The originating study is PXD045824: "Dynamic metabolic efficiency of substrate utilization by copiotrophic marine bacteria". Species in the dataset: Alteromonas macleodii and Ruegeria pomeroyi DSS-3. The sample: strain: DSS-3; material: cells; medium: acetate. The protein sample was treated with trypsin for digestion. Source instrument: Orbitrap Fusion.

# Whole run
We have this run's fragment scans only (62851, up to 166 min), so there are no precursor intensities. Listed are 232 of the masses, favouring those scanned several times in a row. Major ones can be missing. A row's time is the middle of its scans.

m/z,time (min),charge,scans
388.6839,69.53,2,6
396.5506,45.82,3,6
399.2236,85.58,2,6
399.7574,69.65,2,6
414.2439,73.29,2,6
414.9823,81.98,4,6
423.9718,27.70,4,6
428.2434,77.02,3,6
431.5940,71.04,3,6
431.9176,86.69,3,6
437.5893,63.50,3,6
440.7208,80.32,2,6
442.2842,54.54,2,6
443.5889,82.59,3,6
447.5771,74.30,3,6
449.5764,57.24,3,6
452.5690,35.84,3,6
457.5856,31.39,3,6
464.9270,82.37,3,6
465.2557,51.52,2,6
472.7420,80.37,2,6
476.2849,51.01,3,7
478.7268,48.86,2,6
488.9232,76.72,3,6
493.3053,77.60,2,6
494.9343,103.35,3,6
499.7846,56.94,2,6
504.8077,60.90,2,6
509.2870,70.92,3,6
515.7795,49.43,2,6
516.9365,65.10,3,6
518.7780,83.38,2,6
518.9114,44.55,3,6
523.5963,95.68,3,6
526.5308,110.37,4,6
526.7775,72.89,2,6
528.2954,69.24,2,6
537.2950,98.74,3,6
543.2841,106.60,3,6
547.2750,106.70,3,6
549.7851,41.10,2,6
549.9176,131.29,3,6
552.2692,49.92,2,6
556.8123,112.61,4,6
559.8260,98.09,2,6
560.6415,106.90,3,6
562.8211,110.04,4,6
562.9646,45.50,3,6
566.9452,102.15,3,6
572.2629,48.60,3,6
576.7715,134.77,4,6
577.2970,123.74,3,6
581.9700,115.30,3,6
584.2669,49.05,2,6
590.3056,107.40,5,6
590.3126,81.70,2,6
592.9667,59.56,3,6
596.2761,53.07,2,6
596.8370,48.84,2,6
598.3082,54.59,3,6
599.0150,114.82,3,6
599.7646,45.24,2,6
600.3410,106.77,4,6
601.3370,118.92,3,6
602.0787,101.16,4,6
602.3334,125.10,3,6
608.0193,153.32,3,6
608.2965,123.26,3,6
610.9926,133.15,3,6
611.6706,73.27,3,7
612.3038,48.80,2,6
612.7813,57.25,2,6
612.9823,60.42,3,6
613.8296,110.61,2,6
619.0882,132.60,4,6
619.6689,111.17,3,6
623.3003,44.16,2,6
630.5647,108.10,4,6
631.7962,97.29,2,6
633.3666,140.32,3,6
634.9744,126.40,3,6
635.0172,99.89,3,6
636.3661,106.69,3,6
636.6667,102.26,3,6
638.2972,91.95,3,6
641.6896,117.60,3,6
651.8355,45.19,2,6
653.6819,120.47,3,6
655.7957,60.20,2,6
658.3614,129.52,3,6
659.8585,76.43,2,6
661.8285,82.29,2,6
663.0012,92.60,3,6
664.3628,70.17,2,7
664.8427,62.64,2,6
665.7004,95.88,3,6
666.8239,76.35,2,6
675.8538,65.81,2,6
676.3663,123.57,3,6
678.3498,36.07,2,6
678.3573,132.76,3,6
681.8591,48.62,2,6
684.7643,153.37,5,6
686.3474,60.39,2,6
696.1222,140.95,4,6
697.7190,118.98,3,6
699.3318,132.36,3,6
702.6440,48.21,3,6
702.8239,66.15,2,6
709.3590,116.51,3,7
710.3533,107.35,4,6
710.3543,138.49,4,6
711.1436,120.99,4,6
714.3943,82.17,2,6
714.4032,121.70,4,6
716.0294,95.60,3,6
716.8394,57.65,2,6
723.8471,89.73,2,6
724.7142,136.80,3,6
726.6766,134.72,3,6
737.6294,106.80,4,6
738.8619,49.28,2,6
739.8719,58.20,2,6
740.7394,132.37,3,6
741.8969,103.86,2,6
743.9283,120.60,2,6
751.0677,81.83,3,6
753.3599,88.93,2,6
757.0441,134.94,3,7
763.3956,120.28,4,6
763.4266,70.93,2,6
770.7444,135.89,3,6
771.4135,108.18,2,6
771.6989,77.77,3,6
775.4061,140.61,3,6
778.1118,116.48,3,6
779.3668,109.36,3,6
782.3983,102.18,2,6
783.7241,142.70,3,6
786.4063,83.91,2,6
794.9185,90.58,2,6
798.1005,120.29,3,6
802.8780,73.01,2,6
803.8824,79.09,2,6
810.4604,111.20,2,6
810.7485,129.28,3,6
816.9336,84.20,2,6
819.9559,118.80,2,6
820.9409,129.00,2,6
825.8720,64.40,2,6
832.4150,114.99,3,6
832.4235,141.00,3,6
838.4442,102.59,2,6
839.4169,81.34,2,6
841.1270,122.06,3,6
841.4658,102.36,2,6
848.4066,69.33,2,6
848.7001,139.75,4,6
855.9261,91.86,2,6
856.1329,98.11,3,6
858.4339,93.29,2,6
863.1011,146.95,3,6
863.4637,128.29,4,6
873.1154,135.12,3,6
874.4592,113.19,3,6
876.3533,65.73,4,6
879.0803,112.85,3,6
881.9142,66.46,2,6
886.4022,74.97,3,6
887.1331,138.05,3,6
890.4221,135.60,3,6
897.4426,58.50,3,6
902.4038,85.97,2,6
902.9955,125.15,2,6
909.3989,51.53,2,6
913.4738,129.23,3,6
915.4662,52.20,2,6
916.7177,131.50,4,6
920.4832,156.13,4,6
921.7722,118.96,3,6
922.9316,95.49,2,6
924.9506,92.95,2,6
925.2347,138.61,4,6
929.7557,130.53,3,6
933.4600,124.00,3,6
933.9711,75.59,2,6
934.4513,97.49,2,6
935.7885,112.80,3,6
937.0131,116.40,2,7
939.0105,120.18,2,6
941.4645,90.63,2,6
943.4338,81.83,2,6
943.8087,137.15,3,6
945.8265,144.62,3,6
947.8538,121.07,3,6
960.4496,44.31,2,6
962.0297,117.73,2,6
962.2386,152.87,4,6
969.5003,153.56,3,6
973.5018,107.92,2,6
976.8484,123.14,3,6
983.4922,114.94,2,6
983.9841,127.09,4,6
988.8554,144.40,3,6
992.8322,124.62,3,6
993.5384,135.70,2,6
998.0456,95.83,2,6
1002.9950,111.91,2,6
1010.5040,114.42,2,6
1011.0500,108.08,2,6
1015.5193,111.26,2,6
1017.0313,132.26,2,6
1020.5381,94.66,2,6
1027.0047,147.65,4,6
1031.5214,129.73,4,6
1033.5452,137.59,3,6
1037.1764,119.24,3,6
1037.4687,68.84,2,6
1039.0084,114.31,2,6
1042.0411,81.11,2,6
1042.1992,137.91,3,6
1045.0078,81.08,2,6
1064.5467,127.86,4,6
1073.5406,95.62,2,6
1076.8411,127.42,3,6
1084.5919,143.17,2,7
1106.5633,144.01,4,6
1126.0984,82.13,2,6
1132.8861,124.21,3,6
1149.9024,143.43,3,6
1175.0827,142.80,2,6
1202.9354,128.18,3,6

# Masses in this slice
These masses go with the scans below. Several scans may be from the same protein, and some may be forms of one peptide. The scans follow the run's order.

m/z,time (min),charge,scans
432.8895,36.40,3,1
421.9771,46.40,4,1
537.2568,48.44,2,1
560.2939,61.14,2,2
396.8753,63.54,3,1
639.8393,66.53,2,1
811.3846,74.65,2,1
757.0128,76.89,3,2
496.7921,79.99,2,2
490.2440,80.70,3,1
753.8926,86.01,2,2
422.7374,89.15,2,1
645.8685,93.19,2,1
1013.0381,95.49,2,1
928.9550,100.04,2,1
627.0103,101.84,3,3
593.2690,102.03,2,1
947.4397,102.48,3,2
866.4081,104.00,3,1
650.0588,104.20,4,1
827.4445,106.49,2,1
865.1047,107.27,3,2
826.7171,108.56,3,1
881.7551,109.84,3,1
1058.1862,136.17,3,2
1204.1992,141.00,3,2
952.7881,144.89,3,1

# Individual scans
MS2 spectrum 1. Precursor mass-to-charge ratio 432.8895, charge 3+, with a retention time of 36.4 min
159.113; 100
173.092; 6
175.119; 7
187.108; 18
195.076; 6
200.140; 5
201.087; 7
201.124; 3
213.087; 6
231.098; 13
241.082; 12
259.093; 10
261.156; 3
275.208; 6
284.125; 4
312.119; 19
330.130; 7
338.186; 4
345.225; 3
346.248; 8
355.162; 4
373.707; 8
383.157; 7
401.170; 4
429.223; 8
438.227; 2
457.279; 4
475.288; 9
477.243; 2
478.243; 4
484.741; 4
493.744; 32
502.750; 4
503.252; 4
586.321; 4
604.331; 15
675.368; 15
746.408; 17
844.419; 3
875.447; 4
What each peak is:
y5: 477.243
y10²⁺: 484.741
b7: 586.321
y2-NH3: 201.124
a3: 200.140
Possible peptides:
1) AVGTLSGFSGMAAK, low, 45%
Source protein: Sugar phosphate permease (ALFOR1_40402, A0A6T9Y6I7, Alteromonas macleodii), if the peptide is right

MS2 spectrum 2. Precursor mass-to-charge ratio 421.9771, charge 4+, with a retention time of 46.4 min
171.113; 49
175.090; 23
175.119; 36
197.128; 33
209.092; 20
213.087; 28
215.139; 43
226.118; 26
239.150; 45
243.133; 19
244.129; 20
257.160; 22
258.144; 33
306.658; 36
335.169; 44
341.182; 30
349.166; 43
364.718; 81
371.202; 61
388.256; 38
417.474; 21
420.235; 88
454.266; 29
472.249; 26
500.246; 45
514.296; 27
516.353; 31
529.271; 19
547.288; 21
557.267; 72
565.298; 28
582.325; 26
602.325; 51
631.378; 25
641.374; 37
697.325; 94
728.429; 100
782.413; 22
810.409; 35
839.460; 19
What each peak is:
y3 +LQK: 388.256
y4 +K: 516.353
y5 +D: 631.378
y6 +P: 728.429
y6²⁺: 364.718
y9²⁺ +GIE: 514.296
y14³⁺: 529.271
b3 +VRD: 371.202
b4 +E: 500.246
b5 +G: 557.267
y2-H2O: 257.160
y2-NH3: 258.144
y7-H2O: 839.460
y7-H2O²⁺: 420.235
b2-NH3: 239.150
b7-H2O: 697.325
b7-H2O²⁺: 349.166
b8-H2O: 810.409
a4: 472.249
p-H2O⁴⁺: 417.474
internal GI: 171.113
internal PD: 213.087
internal IE-CO: 215.139
internal IE: 243.133
internal DK: 244.129
internal PDK: 341.182
internal PDKL: 454.266
internal PDKLQ: 582.325
Possible peptides:
1) VRDEGTGIEPDKLQK, high, 99%
Source protein: histidine kinase (SPO2036, Q5LRT8)

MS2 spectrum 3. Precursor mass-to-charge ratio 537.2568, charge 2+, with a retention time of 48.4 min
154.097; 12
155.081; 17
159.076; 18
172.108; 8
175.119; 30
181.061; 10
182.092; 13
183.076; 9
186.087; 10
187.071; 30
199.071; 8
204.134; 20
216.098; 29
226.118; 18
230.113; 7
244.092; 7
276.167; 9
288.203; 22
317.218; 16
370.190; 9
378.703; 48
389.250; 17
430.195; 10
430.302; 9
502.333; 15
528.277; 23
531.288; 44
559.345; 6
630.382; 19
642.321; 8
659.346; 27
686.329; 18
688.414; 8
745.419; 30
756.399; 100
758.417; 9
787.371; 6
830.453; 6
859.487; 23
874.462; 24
What each peak is:
y1 +R: 175.119
y2 +I: 288.203
y5 +GGE: 531.288
y6 +Q: 659.346
y7 +P: 756.399
y7²⁺: 378.703
b2 +DA: 187.071
y6-NH3: 642.321
y7-NH3²⁺: 370.190
a2: 159.076
internal QG: 186.087
internal PQ: 226.118
internal GGE: 244.092
Possible peptides:
1) DAMPQGGEIR, high, 99%
Source protein: histidine kinase (SPO2036, Q5LRT8)
Apparently also in the isolation window: SQTQAEILGK (2+, m/z 537.79): y2 204.134, b2 216.098, y3 317.218, y4 430.302, y5 559.345, y6 630.382, y8 859.487

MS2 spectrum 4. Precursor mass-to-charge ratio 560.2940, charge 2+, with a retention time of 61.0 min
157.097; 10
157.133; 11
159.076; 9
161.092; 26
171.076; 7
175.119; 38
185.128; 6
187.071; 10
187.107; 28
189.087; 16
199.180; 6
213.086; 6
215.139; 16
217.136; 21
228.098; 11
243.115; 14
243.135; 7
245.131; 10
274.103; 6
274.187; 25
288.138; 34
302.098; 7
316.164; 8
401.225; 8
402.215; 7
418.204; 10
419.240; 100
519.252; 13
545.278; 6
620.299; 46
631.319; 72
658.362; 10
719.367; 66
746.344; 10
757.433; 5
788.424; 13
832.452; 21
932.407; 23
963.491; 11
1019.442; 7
What each peak is:
y1 +R: 175.119
y4 +GAD: 418.204
y5 +T: 519.252
y6 +T: 620.299
y7 +V: 719.367
y8 +I: 832.452
y9 +M: 963.491
b2 +GV: 157.097
b3 +M: 288.138
b4 +I: 401.225
Possible peptides:
1) GVMIVTTGADR, high, 99%
Source protein: 6-aminohexanoate-dimer hydrolase, putative (SPO0810, Q5LV92)
Apparently also in the isolation window: TSGEDPDPFR (2+, m/z 560.75): b2 189.087, y3 419.240, y5 631.319, y6 746.344, y8 932.407, y9 1019.442

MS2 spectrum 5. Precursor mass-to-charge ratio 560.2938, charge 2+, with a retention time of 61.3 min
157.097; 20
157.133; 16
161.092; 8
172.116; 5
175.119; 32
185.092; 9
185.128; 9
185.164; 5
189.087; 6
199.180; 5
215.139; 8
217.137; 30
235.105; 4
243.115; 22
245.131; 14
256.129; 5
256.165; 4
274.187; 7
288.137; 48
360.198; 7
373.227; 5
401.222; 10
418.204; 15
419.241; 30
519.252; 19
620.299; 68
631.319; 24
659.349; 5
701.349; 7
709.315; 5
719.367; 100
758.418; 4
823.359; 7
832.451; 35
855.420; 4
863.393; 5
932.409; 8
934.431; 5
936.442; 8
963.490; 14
The same precursor as scan 4 and at about the same time. Shared peaks include that scan's b4, y1, y4, y5, y6, y7, y8 and y9.
What each peak is:
y1 +R: 175.119
y4 +GAD: 418.204
y5 +T: 519.252
y6 +T: 620.299
y7 +V: 719.367
y8 +I: 832.451
y9 +M: 963.490
b2 +GV: 157.097
b3 +M: 288.137
b4 +I: 401.222
a4: 373.227
internal MI-CO: 217.137
internal MI: 245.131
Possible peptides:
1) GVMIVTTGADR, high, 99%
Source protein: 6-aminohexanoate-dimer hydrolase, putative (SPO0810, Q5LV92)

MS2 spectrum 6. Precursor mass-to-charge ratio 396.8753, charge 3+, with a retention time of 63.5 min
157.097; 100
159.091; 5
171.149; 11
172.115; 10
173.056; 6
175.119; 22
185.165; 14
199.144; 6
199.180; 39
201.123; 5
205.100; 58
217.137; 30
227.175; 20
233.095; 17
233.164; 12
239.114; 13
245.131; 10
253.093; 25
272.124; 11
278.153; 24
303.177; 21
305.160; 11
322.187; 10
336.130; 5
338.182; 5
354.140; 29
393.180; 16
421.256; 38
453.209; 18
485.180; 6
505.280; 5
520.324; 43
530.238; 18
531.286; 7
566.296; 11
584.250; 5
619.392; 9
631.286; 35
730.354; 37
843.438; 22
What each peak is:
y2 +MK: 278.153
y3 +D: 393.180
y4 +H: 530.238
y5 +T: 631.286
y6 +V: 730.354
y7 +L: 843.438
b2 +TM: 233.095
a2: 205.100
internal THD-H2O: 336.130
internal VTH: 338.182
internal THD: 354.140
internal VTHD: 453.209
internal THDM: 485.180
Possible peptides:
1) TMILVTHDMK, low, 50%
2) TMIIVTHDMK, low, 50%
Leucine and isoleucine cannot be told apart here.
Source protein: His/Glu/Gln/Arg/opine family ABC transporter, ATP-binding protein (SPO1307, Q5LTV5)
Apparently also in the isolation window: GDVVVFR (2+, m/z 396.22): b2 173.056, y1 175.119, b3 272.124, y2 322.187, y3 421.256, y4 520.324, y5 619.392

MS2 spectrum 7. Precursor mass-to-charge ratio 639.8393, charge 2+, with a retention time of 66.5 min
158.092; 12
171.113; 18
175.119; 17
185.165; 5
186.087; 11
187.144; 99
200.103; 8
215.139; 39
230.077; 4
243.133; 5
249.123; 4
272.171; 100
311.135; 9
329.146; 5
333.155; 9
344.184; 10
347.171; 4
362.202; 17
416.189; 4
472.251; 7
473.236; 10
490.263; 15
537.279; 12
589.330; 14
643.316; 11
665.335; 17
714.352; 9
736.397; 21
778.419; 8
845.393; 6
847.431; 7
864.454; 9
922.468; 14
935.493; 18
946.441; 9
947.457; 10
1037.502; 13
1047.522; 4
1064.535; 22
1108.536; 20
What each peak is:
y3 +SQK: 362.202
y4 +Q: 490.263
y5 +V: 589.330
y6 +F: 736.397
y7 +Q: 864.454
y8 +A: 935.493
y9 +E: 1064.535
b2 +TL: 215.139
b3 +E: 344.184
y4-H2O: 472.251
y4-NH3: 473.236
y7-NH3: 847.431
a2: 187.144
internal AQ: 200.103
internal LE: 243.133
internal EAQ-H2O: 311.135
internal EAQ: 329.146
internal AQF: 347.171
Possible peptides:
1) TLEAQFVQSQK, high, 99%
Source protein: histidine kinase (SPO2036, Q5LRT8)
Apparently also in the isolation window: NAFTMAGAAGDPR (2+, m/z 639.80): y1 175.119, b2 186.087, y2 272.171, b3 333.155, y7 643.316, y8 714.352, y9 845.393, y10 946.441

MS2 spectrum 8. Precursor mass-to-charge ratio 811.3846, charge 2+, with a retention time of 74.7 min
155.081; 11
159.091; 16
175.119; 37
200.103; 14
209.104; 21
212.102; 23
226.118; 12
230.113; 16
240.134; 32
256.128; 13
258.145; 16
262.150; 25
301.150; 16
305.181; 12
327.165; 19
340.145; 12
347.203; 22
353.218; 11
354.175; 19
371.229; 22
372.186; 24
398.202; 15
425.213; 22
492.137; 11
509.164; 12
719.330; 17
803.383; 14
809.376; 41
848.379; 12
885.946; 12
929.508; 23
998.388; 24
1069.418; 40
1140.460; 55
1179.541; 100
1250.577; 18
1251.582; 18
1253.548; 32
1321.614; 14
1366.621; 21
What each peak is:
y1 +R: 175.119
y3 +TA: 347.203
y7: 809.376
y10 +PSW: 1179.541
y11 +A: 1250.577
y12 +A: 1321.614
b3 +ATG: 230.113
b4 +A: 301.150
b5 +A: 372.186
b2-H2O: 155.081
b3-H2O: 212.102
b5-H2O: 354.175
b6-H2O: 425.213
internal GAA: 200.103
internal AAP: 240.134
internal APS: 256.128
internal AAPS: 327.165
imm W: 159.091
y11 isotope: 1251.582
Possible peptides:
1) ATGAAAPSWPYSDTAR, fairly high, 90%
Source protein: RES domain-containing protein (SPO0902, Q5LV00)

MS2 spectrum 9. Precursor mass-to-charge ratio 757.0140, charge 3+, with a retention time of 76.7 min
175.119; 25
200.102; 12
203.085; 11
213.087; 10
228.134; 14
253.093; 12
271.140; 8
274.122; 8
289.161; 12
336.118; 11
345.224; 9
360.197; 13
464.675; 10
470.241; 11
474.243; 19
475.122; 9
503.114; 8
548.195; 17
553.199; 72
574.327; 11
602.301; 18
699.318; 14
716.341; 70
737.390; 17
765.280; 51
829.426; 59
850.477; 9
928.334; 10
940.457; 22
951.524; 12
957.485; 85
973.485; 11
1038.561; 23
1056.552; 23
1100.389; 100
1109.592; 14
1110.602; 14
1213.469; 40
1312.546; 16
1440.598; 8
What each peak is:
y1 +R: 175.119
y2 +N: 289.161
y3 +A: 360.197
y4 +N: 474.243
y5 +Q: 602.301
y6 +N: 716.341
y7 +I: 829.426
y8 +Q: 957.485
y9 +V: 1056.552
b2 +HD: 253.093
b5 +QGD: 553.199
b7 +PD: 765.280
b8 +Y: 928.334
b8²⁺: 464.675
b10 +GD: 1100.389
b11 +L: 1213.469
b12 +V: 1312.546
b13 +Q: 1440.598
y6-NH3: 699.318
y8-NH3: 940.457
internal DP: 213.087
internal VQ: 228.134
internal DYG: 336.118
internal PDYGD: 548.195
Possible peptides:
1) HDQGDPDYGDLVQINQNANR, high, 99%
Source protein: histidine kinase (SPO2036, Q5LRT8)

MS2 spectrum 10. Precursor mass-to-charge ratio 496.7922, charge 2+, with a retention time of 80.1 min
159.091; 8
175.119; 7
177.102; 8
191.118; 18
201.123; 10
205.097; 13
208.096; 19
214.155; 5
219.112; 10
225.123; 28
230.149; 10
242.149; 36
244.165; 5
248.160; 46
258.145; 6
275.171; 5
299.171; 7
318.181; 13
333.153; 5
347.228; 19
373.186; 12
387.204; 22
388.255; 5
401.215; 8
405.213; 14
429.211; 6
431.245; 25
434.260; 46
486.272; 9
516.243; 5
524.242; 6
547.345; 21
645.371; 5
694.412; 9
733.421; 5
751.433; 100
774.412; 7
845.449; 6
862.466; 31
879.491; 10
What each peak is:
y2 +TK: 248.160
y3 +V: 347.228
y4 +S: 434.260
y5 +L: 547.345
y6 +F: 694.412
y7 +G: 751.433
y8 +Q: 879.491
b2 +LQ: 242.149
b3 +G: 299.171
y2-H2O: 230.149
y7-H2O: 733.421
y8-NH3: 862.466
y8-H2O²⁺: 431.245
b2-NH3: 225.123
b4-NH3: 429.211
a2: 214.155
internal GF-CO: 177.102
internal LS: 201.123
internal GF: 205.097
internal GFL: 318.181
internal QGF: 333.153
internal GFLS: 405.213
Possible peptides:
1) LQGFLSVTK, high, 99%
Source protein: His/Glu/Gln/Arg/opine family ABC transporter, ATP-binding protein (SPO1307, Q5LTV5)

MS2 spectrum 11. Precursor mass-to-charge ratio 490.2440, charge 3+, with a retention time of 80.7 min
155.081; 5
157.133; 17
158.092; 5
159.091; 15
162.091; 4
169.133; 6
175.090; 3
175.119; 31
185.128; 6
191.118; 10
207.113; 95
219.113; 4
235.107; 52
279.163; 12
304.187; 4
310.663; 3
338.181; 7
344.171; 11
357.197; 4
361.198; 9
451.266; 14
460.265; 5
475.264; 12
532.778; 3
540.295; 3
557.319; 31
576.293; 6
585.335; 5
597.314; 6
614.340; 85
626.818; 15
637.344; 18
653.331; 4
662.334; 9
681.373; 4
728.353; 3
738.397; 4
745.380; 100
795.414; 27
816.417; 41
What each peak is:
y1 +R: 175.119
b2 +FS: 235.107
y1-NH3: 158.092
a2: 207.113
Possible peptides:
1) FSGTSDETLAATLR, low, 60%
Source protein: histidine kinase (SPO2036, Q5LRT8), if the peptide is right

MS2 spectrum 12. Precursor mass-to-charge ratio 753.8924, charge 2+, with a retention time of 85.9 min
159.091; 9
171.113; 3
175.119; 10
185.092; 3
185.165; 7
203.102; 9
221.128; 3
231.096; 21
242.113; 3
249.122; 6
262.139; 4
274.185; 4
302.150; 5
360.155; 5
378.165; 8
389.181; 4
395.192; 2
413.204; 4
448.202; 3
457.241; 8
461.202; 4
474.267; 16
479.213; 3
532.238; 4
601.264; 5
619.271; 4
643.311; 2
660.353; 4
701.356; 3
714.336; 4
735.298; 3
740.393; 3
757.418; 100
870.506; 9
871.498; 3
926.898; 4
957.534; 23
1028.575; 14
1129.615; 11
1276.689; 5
What each peak is:
y1 +R: 175.119
y4 +PTT: 474.267
y7 +PSV: 757.418
y8 +I: 870.506
y9 +S: 957.534
y10 +A: 1028.575
y11 +T: 1129.615
y12 +F: 1276.689
b2 +TE: 231.096
b3 +F: 378.165
b4 +T: 479.213
y4-NH3: 457.241
y7-NH3: 740.393
b3-H2O: 360.155
b4-H2O: 461.202
b5-H2O: 532.238
b6-H2O: 619.271
a2: 203.102
internal PS: 185.092
internal FT-CO: 221.128
internal FT: 249.122
Possible peptides:
1) TEFTASIPSVPTTR, high, 99%
Source protein: histidine kinase (SPO2036, Q5LRT8)

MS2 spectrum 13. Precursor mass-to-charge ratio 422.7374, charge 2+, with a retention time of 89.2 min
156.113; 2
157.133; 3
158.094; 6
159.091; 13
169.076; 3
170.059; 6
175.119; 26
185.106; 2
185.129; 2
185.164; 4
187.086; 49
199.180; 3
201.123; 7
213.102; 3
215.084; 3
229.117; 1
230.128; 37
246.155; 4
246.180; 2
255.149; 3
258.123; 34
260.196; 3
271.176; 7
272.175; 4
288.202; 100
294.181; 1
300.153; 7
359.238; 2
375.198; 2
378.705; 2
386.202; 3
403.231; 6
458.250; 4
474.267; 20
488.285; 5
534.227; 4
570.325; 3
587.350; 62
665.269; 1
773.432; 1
What each peak is:
y1 +R: 175.119
y2 +L: 288.202
y3 +D: 403.231
y4 +A: 474.267
y5 +L: 587.350
y5²⁺: 294.181
y6 +W: 773.432
b2 +AW: 258.123
y1-NH3: 158.094
y2-NH3: 271.176
y3-NH3: 386.202
y5-NH3: 570.325
y6-NH3²⁺: 378.705
a2: 230.128
internal LA-CO: 157.133
internal LA: 185.129
internal DL-CO: 201.123
internal DL: 229.117
internal LAD: 300.153
imm W: 159.091
Possible peptides:
1) AWLADLR, high, 99%
Source protein: RES domain-containing protein (SPO0902, Q5LV00)

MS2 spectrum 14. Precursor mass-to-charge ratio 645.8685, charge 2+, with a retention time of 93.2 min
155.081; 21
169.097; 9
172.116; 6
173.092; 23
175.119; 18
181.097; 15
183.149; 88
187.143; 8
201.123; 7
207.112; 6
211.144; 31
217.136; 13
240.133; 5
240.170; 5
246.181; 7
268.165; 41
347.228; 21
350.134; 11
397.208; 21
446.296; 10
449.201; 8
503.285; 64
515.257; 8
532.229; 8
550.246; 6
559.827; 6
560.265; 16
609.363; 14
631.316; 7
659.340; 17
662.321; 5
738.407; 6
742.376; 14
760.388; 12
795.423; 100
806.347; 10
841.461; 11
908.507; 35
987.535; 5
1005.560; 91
What each peak is:
y2 +VK: 246.181
y3 +T: 347.228
y4 +V: 446.296
y5 +Y: 609.363
y6 +E: 738.407
y7 +G: 795.423
y8 +I: 908.507
y9 +P: 1005.560
y9²⁺: 503.285
y10²⁺ +L: 559.827
b2 +AT: 173.092
b2-H2O: 155.081
b3-H2O: 268.165
internal LP-CO: 183.149
internal VT: 201.123
internal LP: 211.144
internal GEY: 350.134
internal PIGE: 397.208
internal GEYV: 449.201
internal PIGEYV: 659.340
Possible peptides:
1) ATLPIGEYVTVK, high, 99%
Source protein: histidine kinase (SPO2036, Q5LRT8)

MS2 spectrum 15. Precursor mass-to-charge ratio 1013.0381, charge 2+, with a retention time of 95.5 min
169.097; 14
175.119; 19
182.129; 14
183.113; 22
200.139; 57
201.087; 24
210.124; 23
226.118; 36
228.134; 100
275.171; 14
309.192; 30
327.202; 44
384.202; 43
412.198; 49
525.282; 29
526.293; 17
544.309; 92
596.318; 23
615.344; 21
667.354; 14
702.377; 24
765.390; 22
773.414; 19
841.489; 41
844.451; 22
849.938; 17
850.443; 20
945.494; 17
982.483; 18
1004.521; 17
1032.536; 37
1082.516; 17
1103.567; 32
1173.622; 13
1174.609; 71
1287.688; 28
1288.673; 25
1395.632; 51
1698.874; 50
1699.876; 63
What each peak is:
y3 +AGK: 275.171
y6 +PTA: 544.309
y7 +A: 615.344
y8 +S: 702.377
y9 +A: 773.414
y10 +A: 844.451
y11 +T: 945.494
y12 +S: 1032.536
y13 +A: 1103.567
y14 +A: 1174.609
y15 +I: 1287.688
y19: 1698.874
y19²⁺: 849.938
b2 +QV: 228.134
b3 +V: 327.202
y6-H2O: 526.293
b2-H2O: 210.124
b3-H2O: 309.192
a2: 200.139
p-NH3²⁺: 1004.521
internal PA: 169.097
internal PAG: 226.118
internal PAGW: 412.198
internal PAGWI: 525.282
internal PAGWIA: 596.318
y19²⁺ isotope: 850.443
y19 isotope: 1699.876
Possible peptides:
1) QVVPAGWIAASTAASAPTAAGK, high, 99%
Source protein: 6-aminohexanoate-dimer hydrolase, putative (SPO0810, Q5LV92)

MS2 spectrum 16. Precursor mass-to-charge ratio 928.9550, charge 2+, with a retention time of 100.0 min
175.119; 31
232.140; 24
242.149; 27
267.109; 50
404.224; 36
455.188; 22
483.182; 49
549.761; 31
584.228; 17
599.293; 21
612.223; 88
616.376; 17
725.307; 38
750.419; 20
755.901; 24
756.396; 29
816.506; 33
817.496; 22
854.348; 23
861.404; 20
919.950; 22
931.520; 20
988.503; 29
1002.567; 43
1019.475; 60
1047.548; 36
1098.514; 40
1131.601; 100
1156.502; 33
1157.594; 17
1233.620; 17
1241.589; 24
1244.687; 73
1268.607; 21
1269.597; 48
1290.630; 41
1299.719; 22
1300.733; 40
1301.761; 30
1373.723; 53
What each peak is: none
Possible peptides: none found
Seems to contain ions of: DTEHEIEADTVLVATGR (2+, m/z 928.46): y1 175.119, y2 232.140, y4 404.224, b4 483.182, b5 612.223, y6 616.376, b6 725.307, b7 854.348, y9 931.520, y11 1131.601, y12 1244.687, y13 1373.723

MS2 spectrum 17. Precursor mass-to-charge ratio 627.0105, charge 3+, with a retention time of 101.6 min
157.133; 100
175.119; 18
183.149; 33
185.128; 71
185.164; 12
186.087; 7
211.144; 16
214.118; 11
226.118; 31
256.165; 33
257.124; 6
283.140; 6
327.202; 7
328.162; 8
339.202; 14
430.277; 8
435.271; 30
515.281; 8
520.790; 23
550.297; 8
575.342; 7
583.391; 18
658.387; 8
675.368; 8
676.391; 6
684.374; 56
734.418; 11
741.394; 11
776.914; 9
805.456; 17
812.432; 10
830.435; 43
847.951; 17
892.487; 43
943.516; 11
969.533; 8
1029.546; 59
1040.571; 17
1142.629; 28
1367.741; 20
What each peak is:
y1 +R: 175.119
y3 +FL: 435.271
y4 +D: 550.297
y6 +AL: 734.418
y7 +A: 805.456
y8 +S: 892.487
y9 +H: 1029.546
y9²⁺: 515.281
y10 +L: 1142.629
y12 +PQ: 1367.741
y12²⁺: 684.374
y13²⁺ +N: 741.394
y14²⁺ +A: 776.914
y15²⁺ +A: 812.432
y16²⁺ +A: 847.951
b2 +AL: 185.128
b3 +A: 256.165
b4 +A: 327.202
y12-H2O²⁺: 675.368
b10-H2O: 969.533
a2: 157.133
internal AN: 186.087
internal AAA: 214.118
internal PQ: 226.118
internal AAN: 257.124
internal ANP: 283.140
internal AAAN: 328.162
internal PQL: 339.202
Possible peptides:
1) ALAAANPQLHSAALDFLR, high, 99%
Source protein: Histidinol-phosphatase (SPO2958, Q5LP90)

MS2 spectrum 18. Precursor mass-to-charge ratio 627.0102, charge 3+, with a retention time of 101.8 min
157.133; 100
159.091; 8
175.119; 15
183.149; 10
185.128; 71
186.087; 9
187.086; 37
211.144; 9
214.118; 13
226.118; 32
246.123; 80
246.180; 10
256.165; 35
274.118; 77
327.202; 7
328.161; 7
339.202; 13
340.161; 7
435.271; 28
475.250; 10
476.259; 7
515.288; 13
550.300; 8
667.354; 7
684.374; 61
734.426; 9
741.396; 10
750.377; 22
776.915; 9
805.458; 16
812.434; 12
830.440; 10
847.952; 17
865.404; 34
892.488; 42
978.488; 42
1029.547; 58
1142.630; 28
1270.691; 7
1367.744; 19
The same precursor as scan 17 and at about the same time. The peaks in common include that scan's y9, y10, y12, y12²⁺, y13²⁺, y14²⁺, y15²⁺ and y16²⁺.
What each peak is:
y1 +R: 175.119
y3 +FL: 435.271
y4 +D: 550.300
y6 +AL: 734.426
y7 +A: 805.458
y8 +S: 892.488
y9 +H: 1029.547
y10 +L: 1142.630
y11 +Q: 1270.691
y12 +P: 1367.744
y12²⁺: 684.374
y13²⁺ +N: 741.396
y14²⁺ +A: 776.915
y15²⁺ +A: 812.434
y16²⁺ +A: 847.952
b2 +AL: 185.128
b3 +A: 256.165
b4 +A: 327.202
a2: 157.133
internal AN: 186.087
internal AAA: 214.118
internal PQ: 226.118
internal AAAN: 328.161
internal PQL: 339.202
internal NPQ: 340.161
internal PQLH: 476.259
Possible peptides:
1) ALAAANPQLHSAALDFLR, high, 99%
Source protein: Histidinol-phosphatase (SPO2958, Q5LP90)

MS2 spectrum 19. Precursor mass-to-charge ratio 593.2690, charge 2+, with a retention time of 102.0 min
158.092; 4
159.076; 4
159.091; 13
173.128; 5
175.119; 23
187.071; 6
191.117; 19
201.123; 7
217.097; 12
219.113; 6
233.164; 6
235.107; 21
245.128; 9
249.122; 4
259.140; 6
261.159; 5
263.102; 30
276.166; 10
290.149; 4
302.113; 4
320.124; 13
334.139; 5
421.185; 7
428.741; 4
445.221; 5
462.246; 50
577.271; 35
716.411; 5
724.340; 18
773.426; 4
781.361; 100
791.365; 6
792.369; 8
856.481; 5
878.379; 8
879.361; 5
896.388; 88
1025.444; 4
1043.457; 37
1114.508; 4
What each peak is:
y1 +R: 175.119
y2 +T: 276.166
y3 +W: 462.246
y4 +D: 577.271
y5 +F: 724.340
y6 +G: 781.361
y7 +D: 896.388
y8 +F: 1043.457
b3 +AAF: 290.149
y1-NH3: 158.092
y2-NH3: 259.140
y3-NH3: 445.221
y7-H2O: 878.379
y7-NH3: 879.361
y8-H2O: 1025.444
internal AF-CO: 191.117
internal AF: 219.113
internal FD-CO: 235.107
internal FD: 263.102
internal DW: 302.113
internal FDG: 320.124
internal AFD: 334.139
imm W: 159.091
Possible peptides:
1) AAFDGFDWTR, high, 99%
Source protein: DNA-3-methyladenine glycosylase I (tag, Q5LS69)

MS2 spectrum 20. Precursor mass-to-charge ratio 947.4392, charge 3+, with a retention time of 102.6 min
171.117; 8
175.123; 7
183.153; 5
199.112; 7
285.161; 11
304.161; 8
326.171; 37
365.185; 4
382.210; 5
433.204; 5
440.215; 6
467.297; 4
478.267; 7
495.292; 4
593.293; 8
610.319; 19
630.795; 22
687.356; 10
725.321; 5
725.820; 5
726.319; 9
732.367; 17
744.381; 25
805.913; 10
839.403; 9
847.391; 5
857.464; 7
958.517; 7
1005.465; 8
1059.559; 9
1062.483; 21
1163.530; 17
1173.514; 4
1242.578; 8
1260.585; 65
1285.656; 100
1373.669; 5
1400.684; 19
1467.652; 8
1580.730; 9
What each peak is:
y2 +ER: 304.161
y3 +E: 433.204
y5 +WI: 732.367
y6 +D: 847.391
y8 +GT: 1005.465
y9 +G: 1062.483
y10 +T: 1163.530
y11 +P: 1260.585
y11²⁺: 630.795
y12 +L: 1373.669
b15: 1467.652
b16 +L: 1580.730
y11-H2O: 1242.578
b15-NH3²⁺: 725.820
internal DLP: 326.171
Possible peptides:
1) GNGPTSDLPHGAAYELPTGGTDWIEER, fairly high, 90%
Source protein: 6-aminohexanoate-dimer hydrolase, putative (SPO0810, Q5LV92)
Apparently also in the isolation window: LGNPLDPETTIGPMANVR (2+, m/z 947.99): b4 382.210, b5 495.292, b6 610.319, y6 687.356, y7 744.381, y8 857.464, y9 958.517, y10 1059.559, y12 1285.656, y13 1400.684

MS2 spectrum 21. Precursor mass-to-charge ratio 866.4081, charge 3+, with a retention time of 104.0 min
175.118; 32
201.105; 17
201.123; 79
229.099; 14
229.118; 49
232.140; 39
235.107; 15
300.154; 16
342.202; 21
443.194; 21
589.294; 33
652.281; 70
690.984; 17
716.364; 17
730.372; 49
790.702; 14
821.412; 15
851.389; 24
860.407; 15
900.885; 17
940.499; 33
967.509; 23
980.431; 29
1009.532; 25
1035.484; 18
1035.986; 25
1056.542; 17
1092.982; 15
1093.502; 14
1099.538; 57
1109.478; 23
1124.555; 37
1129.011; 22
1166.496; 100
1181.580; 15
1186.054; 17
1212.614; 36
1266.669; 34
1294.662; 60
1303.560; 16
What each peak is:
y1 +R: 175.118
y2 +G: 232.140
y5 +EVE: 589.294
y7 +FD: 851.389
y8 +E: 980.431
y9 +E: 1109.478
y10 +G: 1166.496
y11 +H: 1303.560
y11²⁺: 652.281
y16²⁺: 900.885
y18²⁺ +LR: 1035.484
b2 +DI: 229.118
b3 +L: 342.202
b9: 1009.532
b10 +D: 1124.555
b11 +G: 1181.580
b12 +I: 1294.662
b13²⁺ +H: 716.364
a2: 201.123
a12: 1266.669
p-H2O³⁺: 860.407
internal LAD: 300.154
y18²⁺ isotope: 1035.986
Possible peptides:
1) DILADLRPDDGIHGEEFDEVEGR, high, 99%
Source protein: Histidinol-phosphatase (SPO2958, Q5LP90)

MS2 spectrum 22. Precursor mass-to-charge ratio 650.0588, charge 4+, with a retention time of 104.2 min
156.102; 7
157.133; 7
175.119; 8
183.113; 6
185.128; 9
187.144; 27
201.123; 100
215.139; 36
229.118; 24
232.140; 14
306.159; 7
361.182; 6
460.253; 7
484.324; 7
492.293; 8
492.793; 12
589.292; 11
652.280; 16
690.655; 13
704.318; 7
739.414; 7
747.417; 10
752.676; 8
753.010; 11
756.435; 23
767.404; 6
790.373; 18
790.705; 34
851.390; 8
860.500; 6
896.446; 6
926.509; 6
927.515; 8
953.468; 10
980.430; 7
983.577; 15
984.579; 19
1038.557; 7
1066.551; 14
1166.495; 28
Same neutral mass as scan 21, at another charge and at about the same time. Recurring here: scan 21's b2, y1, y2, y5, y7, y8, y10 and y11²⁺.
What each peak is:
y1 +R: 175.119
y2 +G: 232.140
y3 +E: 361.182
y4 +V: 460.253
y5 +E: 589.292
y6 +D: 704.318
y7 +F: 851.390
y8 +E: 980.430
y10 +GE: 1166.495
y11²⁺ +H: 652.280
y18³⁺: 690.655
y20³⁺ +AD: 752.676
y21³⁺ +L: 790.373
b2 +DI: 229.118
a2: 201.123
internal LA-CO: 157.133
internal LA: 185.128
y20³⁺ isotope: 753.010
y21³⁺ isotope: 790.705
Possible peptides:
1) DILADLRPDDGIHGEEFDEVEGR, high, 99%
Source protein: Histidinol-phosphatase (SPO2958, Q5LP90)

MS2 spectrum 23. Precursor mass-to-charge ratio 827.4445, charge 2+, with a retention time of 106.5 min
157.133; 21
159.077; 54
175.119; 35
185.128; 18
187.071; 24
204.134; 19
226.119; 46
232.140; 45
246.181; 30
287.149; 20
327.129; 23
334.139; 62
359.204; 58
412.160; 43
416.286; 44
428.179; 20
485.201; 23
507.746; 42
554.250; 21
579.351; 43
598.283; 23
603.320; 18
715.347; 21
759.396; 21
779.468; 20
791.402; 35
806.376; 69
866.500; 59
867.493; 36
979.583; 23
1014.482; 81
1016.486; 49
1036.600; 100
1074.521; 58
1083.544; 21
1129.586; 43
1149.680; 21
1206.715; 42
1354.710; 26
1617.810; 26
What each peak is:
y2 +VK: 246.181
y4 +GI: 416.286
y5 +Y: 579.351
y7 +TV: 779.468
y8 +S: 866.500
y9 +L: 979.583
y10 +G: 1036.600
y11 +L: 1149.680
y12 +G: 1206.715
b2 +TG: 159.077
b4-H2O: 327.129
b5-H2O: 428.179
b6-H2O: 485.201
b7-H2O: 598.283
Possible peptides:
1) TGEGTGLGLSTVYGIVK at M+2, fairly high, 90%
Source protein: histidine kinase (SPO2036, Q5LRT8)

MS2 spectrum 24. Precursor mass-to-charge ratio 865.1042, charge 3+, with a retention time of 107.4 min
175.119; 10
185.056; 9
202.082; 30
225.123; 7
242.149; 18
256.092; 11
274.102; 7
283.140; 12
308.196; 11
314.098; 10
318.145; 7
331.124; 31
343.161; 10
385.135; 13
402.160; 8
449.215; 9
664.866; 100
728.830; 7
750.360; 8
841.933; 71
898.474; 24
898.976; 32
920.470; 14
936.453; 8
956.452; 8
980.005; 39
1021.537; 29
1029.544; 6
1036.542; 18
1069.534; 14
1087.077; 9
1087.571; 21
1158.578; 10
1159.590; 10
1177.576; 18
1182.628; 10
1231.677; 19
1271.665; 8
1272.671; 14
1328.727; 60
What each peak is:
y1 +R: 175.119
y16²⁺: 841.933
y17²⁺ +L: 898.474
y18²⁺ +Y: 980.005
y19²⁺ +L: 1036.542
y20²⁺ +T: 1087.077
b3 +GSE: 274.102
b3-H2O: 256.092
y17²⁺ isotope: 898.976
y20²⁺ isotope: 1087.571
Possible peptides:
1) GSEFTLYLPAYQAAAGEERPVPAR, fairly high, 90%
Source protein: histidine kinase (SPO2036, Q5LRT8)
Apparently also in the isolation window: DGLGIIENAAQSGALAAR (2+, m/z 863.96): b4 343.161, y11 1029.544, y12 1158.578, y13 1271.665

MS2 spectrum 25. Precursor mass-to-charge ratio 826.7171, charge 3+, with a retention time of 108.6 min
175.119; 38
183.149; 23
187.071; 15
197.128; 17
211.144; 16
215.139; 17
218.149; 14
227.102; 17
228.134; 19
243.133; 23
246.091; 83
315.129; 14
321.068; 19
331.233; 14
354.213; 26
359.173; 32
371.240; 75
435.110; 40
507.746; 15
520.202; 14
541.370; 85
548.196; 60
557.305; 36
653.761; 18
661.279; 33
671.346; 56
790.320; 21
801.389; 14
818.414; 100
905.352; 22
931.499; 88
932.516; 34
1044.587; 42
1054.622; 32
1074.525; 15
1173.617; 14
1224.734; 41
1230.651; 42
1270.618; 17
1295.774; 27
What each peak is:
y1 +R: 175.119
y3 +PV: 371.240
y5 +GE: 557.305
y6 +N: 671.346
y7 +F: 818.414
y8 +L: 931.499
y9 +I: 1044.587
y10 +E: 1173.617
y11 +G: 1230.651
b2 +C(+57.02)C(+57.02): 321.068
b3 +N: 435.110
b4 +L: 548.196
b5 +L: 661.279
b6 +E: 790.320
b7 +D: 905.352
y3-NH3: 354.213
y7-NH3: 801.389
a4: 520.202
internal GE: 187.071
internal PV: 197.128
internal LE-CO: 215.139
internal EP: 227.102
internal NL: 228.134
internal LE: 243.133
internal QGE: 315.129
Possible peptides:
1) C(+57.02)C(+57.02)NLLEDSQQGEILFNGEPVR, high, 99%
Source protein: His/Glu/Gln/Arg/opine family ABC transporter, ATP-binding protein (SPO1307, Q5LTV5)
Apparently also in the isolation window: MNIAGLNAQTVPILAK (2+, m/z 827.47): y2 218.149, b2 246.091, y3 331.233, b3 359.173, y5 541.370, y10 1054.622, y12 1224.734, y13 1295.774

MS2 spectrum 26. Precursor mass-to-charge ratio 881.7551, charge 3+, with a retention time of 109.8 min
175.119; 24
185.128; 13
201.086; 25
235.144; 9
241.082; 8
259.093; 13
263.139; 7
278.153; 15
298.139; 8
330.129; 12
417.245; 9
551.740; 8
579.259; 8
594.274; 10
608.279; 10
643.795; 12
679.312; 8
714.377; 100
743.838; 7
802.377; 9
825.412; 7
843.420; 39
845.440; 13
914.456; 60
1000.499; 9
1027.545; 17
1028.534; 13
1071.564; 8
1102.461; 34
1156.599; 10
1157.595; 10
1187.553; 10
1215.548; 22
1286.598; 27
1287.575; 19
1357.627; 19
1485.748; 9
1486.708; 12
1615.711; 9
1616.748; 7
What each peak is: none
Possible peptides: unidentified
Seems to contain ions of: VYLDTHDEEIAAEELAEPAELER (3+, m/z 881.42): y1 175.119, b2 263.139, y3 417.245, y6 714.377, y7 843.420, y8 914.456, y9 1027.545, b9 1102.461, b10 1215.548, b11 1286.598, b12 1357.627, b14 1615.711

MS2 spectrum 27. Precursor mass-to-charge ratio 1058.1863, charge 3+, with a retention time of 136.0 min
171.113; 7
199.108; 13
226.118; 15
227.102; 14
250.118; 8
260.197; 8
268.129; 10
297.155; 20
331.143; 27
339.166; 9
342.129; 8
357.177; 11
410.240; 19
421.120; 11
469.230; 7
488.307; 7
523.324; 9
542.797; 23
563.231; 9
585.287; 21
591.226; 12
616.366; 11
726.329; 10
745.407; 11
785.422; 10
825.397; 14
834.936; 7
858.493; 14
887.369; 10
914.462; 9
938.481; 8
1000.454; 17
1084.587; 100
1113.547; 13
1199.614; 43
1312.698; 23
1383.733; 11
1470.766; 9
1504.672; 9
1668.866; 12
What each peak is:
y2 +IK: 260.197
y4 +EV: 488.307
y5 +Q: 616.366
y6 +E: 745.407
y7 +L: 858.493
y9 +PE: 1084.587
y9²⁺: 542.797
y10 +D: 1199.614
y11 +L: 1312.698
y12 +A: 1383.733
y13 +S: 1470.766
y15 +PT: 1668.866
y15²⁺: 834.936
b2 +GL: 171.113
b3 +C(+57.02): 331.143
b5 +ME: 591.226
b8 +PQA: 887.369
b9 +L: 1000.454
b10 +L: 1113.547
b13 +FDE: 1504.672
a5: 563.231
internal PT: 199.108
internal PQ: 226.118
internal EP: 227.102
internal PQA: 297.155
internal QEV-H2O: 339.166
internal DEP: 342.129
internal QEV: 357.177
internal PQAL: 410.240
internal C(+57.02)ME: 421.120
internal PELE: 469.230
internal PQALL: 523.324
internal PTSALD: 585.287
internal PELEQE: 726.329
Possible peptides:
1) GLC(+57.02)MEPQALLFDEPTSALDPELEQEVIK, high, 99%
Source protein: His/Glu/Gln/Arg/opine family ABC transporter, ATP-binding protein (SPO1307, Q5LTV5)

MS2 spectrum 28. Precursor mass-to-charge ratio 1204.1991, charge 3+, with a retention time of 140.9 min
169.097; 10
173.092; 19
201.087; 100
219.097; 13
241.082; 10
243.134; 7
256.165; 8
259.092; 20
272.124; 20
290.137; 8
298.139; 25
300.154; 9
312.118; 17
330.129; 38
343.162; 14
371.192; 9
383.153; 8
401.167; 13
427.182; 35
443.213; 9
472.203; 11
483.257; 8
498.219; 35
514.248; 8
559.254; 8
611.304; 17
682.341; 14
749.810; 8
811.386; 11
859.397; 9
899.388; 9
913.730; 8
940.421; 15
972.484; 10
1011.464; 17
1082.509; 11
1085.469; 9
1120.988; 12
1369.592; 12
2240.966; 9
What each peak is: none
Possible peptides: no peptide assigned

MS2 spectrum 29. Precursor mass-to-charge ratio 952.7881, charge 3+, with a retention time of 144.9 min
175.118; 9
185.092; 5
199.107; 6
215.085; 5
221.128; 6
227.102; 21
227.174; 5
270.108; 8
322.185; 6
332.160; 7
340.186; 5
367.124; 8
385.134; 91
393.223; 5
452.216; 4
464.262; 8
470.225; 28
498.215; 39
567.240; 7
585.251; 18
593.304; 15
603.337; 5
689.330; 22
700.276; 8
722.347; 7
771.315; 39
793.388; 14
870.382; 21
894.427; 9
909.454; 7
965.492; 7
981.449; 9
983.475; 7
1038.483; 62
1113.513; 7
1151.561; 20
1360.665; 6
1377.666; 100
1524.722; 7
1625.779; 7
What each peak is:
y1 +R: 175.118
y2 +F: 322.185
y3 +A: 393.223
y4 +A: 464.262
y5 +E: 593.304
y6 +E: 722.347
y7 +A: 793.388
y8 +T: 894.427
y9 +S: 981.449
y10 +G: 1038.483
y11 +L: 1151.561
y13 +PE: 1377.666
y13²⁺: 689.330
y14 +F: 1524.722
y15 +T: 1625.779
b3 +(-17.03)-QGT: 270.108
b4 +D: 385.134
b5 +L: 498.215
b6 +S: 585.251
b7 +D: 700.276
b8 +A: 771.315
b9 +V: 870.382
b10 +L: 983.475
b4-H2O: 367.124
b6-H2O: 567.240
b11-NH3: 1113.513
a5: 470.225
internal PE-CO: 199.107
internal PE: 227.102
internal PEL: 340.186
Possible peptides:
1) (-17.03)-QGTDLSDAVLFTTFPELGSTAEEAAFR, high, 99%
Source protein: Histidinol-phosphatase (SPO2958, Q5LP90)

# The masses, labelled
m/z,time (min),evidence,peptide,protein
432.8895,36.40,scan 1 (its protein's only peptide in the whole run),AVGTLSGFSGMAAK (only a guess),"Sugar phosphate permease (A0A6T9Y6I7), if the peptide is right (rests on one peptide)"
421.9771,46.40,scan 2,VRDEGTGIEPDKLQK,histidine kinase (Q5LRT8)
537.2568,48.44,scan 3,DAMPQGGEIR,histidine kinase (Q5LRT8)
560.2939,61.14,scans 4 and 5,GVMIVTTGADR,"6-aminohexanoate-dimer hydrolase, putative (Q5LV92)"
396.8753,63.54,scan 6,TMILVTHDMK (I or L uncertain),"His/Glu/Gln/Arg/opine family ABC transporter, ATP-binding protein (Q5LTV5)"
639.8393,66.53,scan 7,TLEAQFVQSQK,histidine kinase (Q5LRT8)
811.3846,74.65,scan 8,ATGAAAPSWPYSDTAR,RES domain-containing protein (Q5LV00)
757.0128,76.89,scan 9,HDQGDPDYGDLVQINQNANR,histidine kinase (Q5LRT8)
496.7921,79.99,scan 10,LQGFLSVTK,"His/Glu/Gln/Arg/opine family ABC transporter, ATP-binding protein (Q5LTV5)"
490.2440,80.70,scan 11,FSGTSDETLAATLR (uncertain),"histidine kinase (Q5LRT8), if the peptide is right"
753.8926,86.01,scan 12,TEFTASIPSVPTTR,histidine kinase (Q5LRT8)
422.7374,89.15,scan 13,AWLADLR,RES domain-containing protein (Q5LV00)
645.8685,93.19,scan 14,ATLPIGEYVTVK,histidine kinase (Q5LRT8)
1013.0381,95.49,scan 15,QVVPAGWIAASTAASAPTAAGK,"6-aminohexanoate-dimer hydrolase, putative (Q5LV92)"
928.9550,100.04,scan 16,unassigned,-
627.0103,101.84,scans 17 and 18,ALAAANPQLHSAALDFLR,Histidinol-phosphatase (Q5LP90)
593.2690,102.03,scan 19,AAFDGFDWTR,tag
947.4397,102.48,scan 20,GNGPTSDLPHGAAYELPTGGTDWIEER,"6-aminohexanoate-dimer hydrolase, putative (Q5LV92)"
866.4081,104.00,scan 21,DILADLRPDDGIHGEEFDEVEGR,Histidinol-phosphatase (Q5LP90)
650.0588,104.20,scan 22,DILADLRPDDGIHGEEFDEVEGR,Histidinol-phosphatase (Q5LP90)
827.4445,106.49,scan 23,TGEGTGLGLSTVYGIVK at M+2,histidine kinase (Q5LRT8)
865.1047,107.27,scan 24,GSEFTLYLPAYQAAAGEERPVPAR,histidine kinase (Q5LRT8)
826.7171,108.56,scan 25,C(+57.02)C(+57.02)NLLEDSQQGEILFNGEPVR,"His/Glu/Gln/Arg/opine family ABC transporter, ATP-binding protein (Q5LTV5)"
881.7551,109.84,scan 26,unassigned,-
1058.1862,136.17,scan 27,GLC(+57.02)MEPQALLFDEPTSALDPELEQEVIK,"His/Glu/Gln/Arg/opine family ABC transporter, ATP-binding protein (Q5LTV5)"
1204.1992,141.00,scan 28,unassigned,-
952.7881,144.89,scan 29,(-17.03)-QGTDLSDAVLFTTFPELGSTAEEAAFR,Histidinol-phosphatase (Q5LP90)

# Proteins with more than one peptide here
- Scans 2, 3, 7, 9, 12, 14, 23 and 24: 8 peptides of histidine kinase (SPO2036, Q5LRT8). These scans cover residues 2-15, 384-394, 427-446, 522-531, 548-574, 585-601 and 616-639 of its 768 residues. Scan 11 may belong here too.
- Scans 4, 5, 15 and 20: 3 peptides of 6-aminohexanoate-dimer hydrolase, putative (SPO0810, Q5LV92). These scans cover residues 64-90, 299-320 and 355-365 of its 387 residues.
- Scans 6, 10, 25 and 27: 4 peptides of His/Glu/Gln/Arg/opine family ABC transporter, ATP-binding protein (SPO1307, Q5LTV5). These scans cover residues 52-72, 166-193, 204-213 and 248-256 of its 258 residues.
- Scans 8 and 13: 2 peptides of RES domain-containing protein (SPO0902, Q5LV00). These scans cover residues 73-79 and 93-108 of its 154 residues.
- Scans 17, 18, 21, 22 and 29: 3 peptides of Histidinol-phosphatase (SPO2958, Q5LP90). These scans cover residues 58-80, 151-177 and 244-261 of its 263 residues.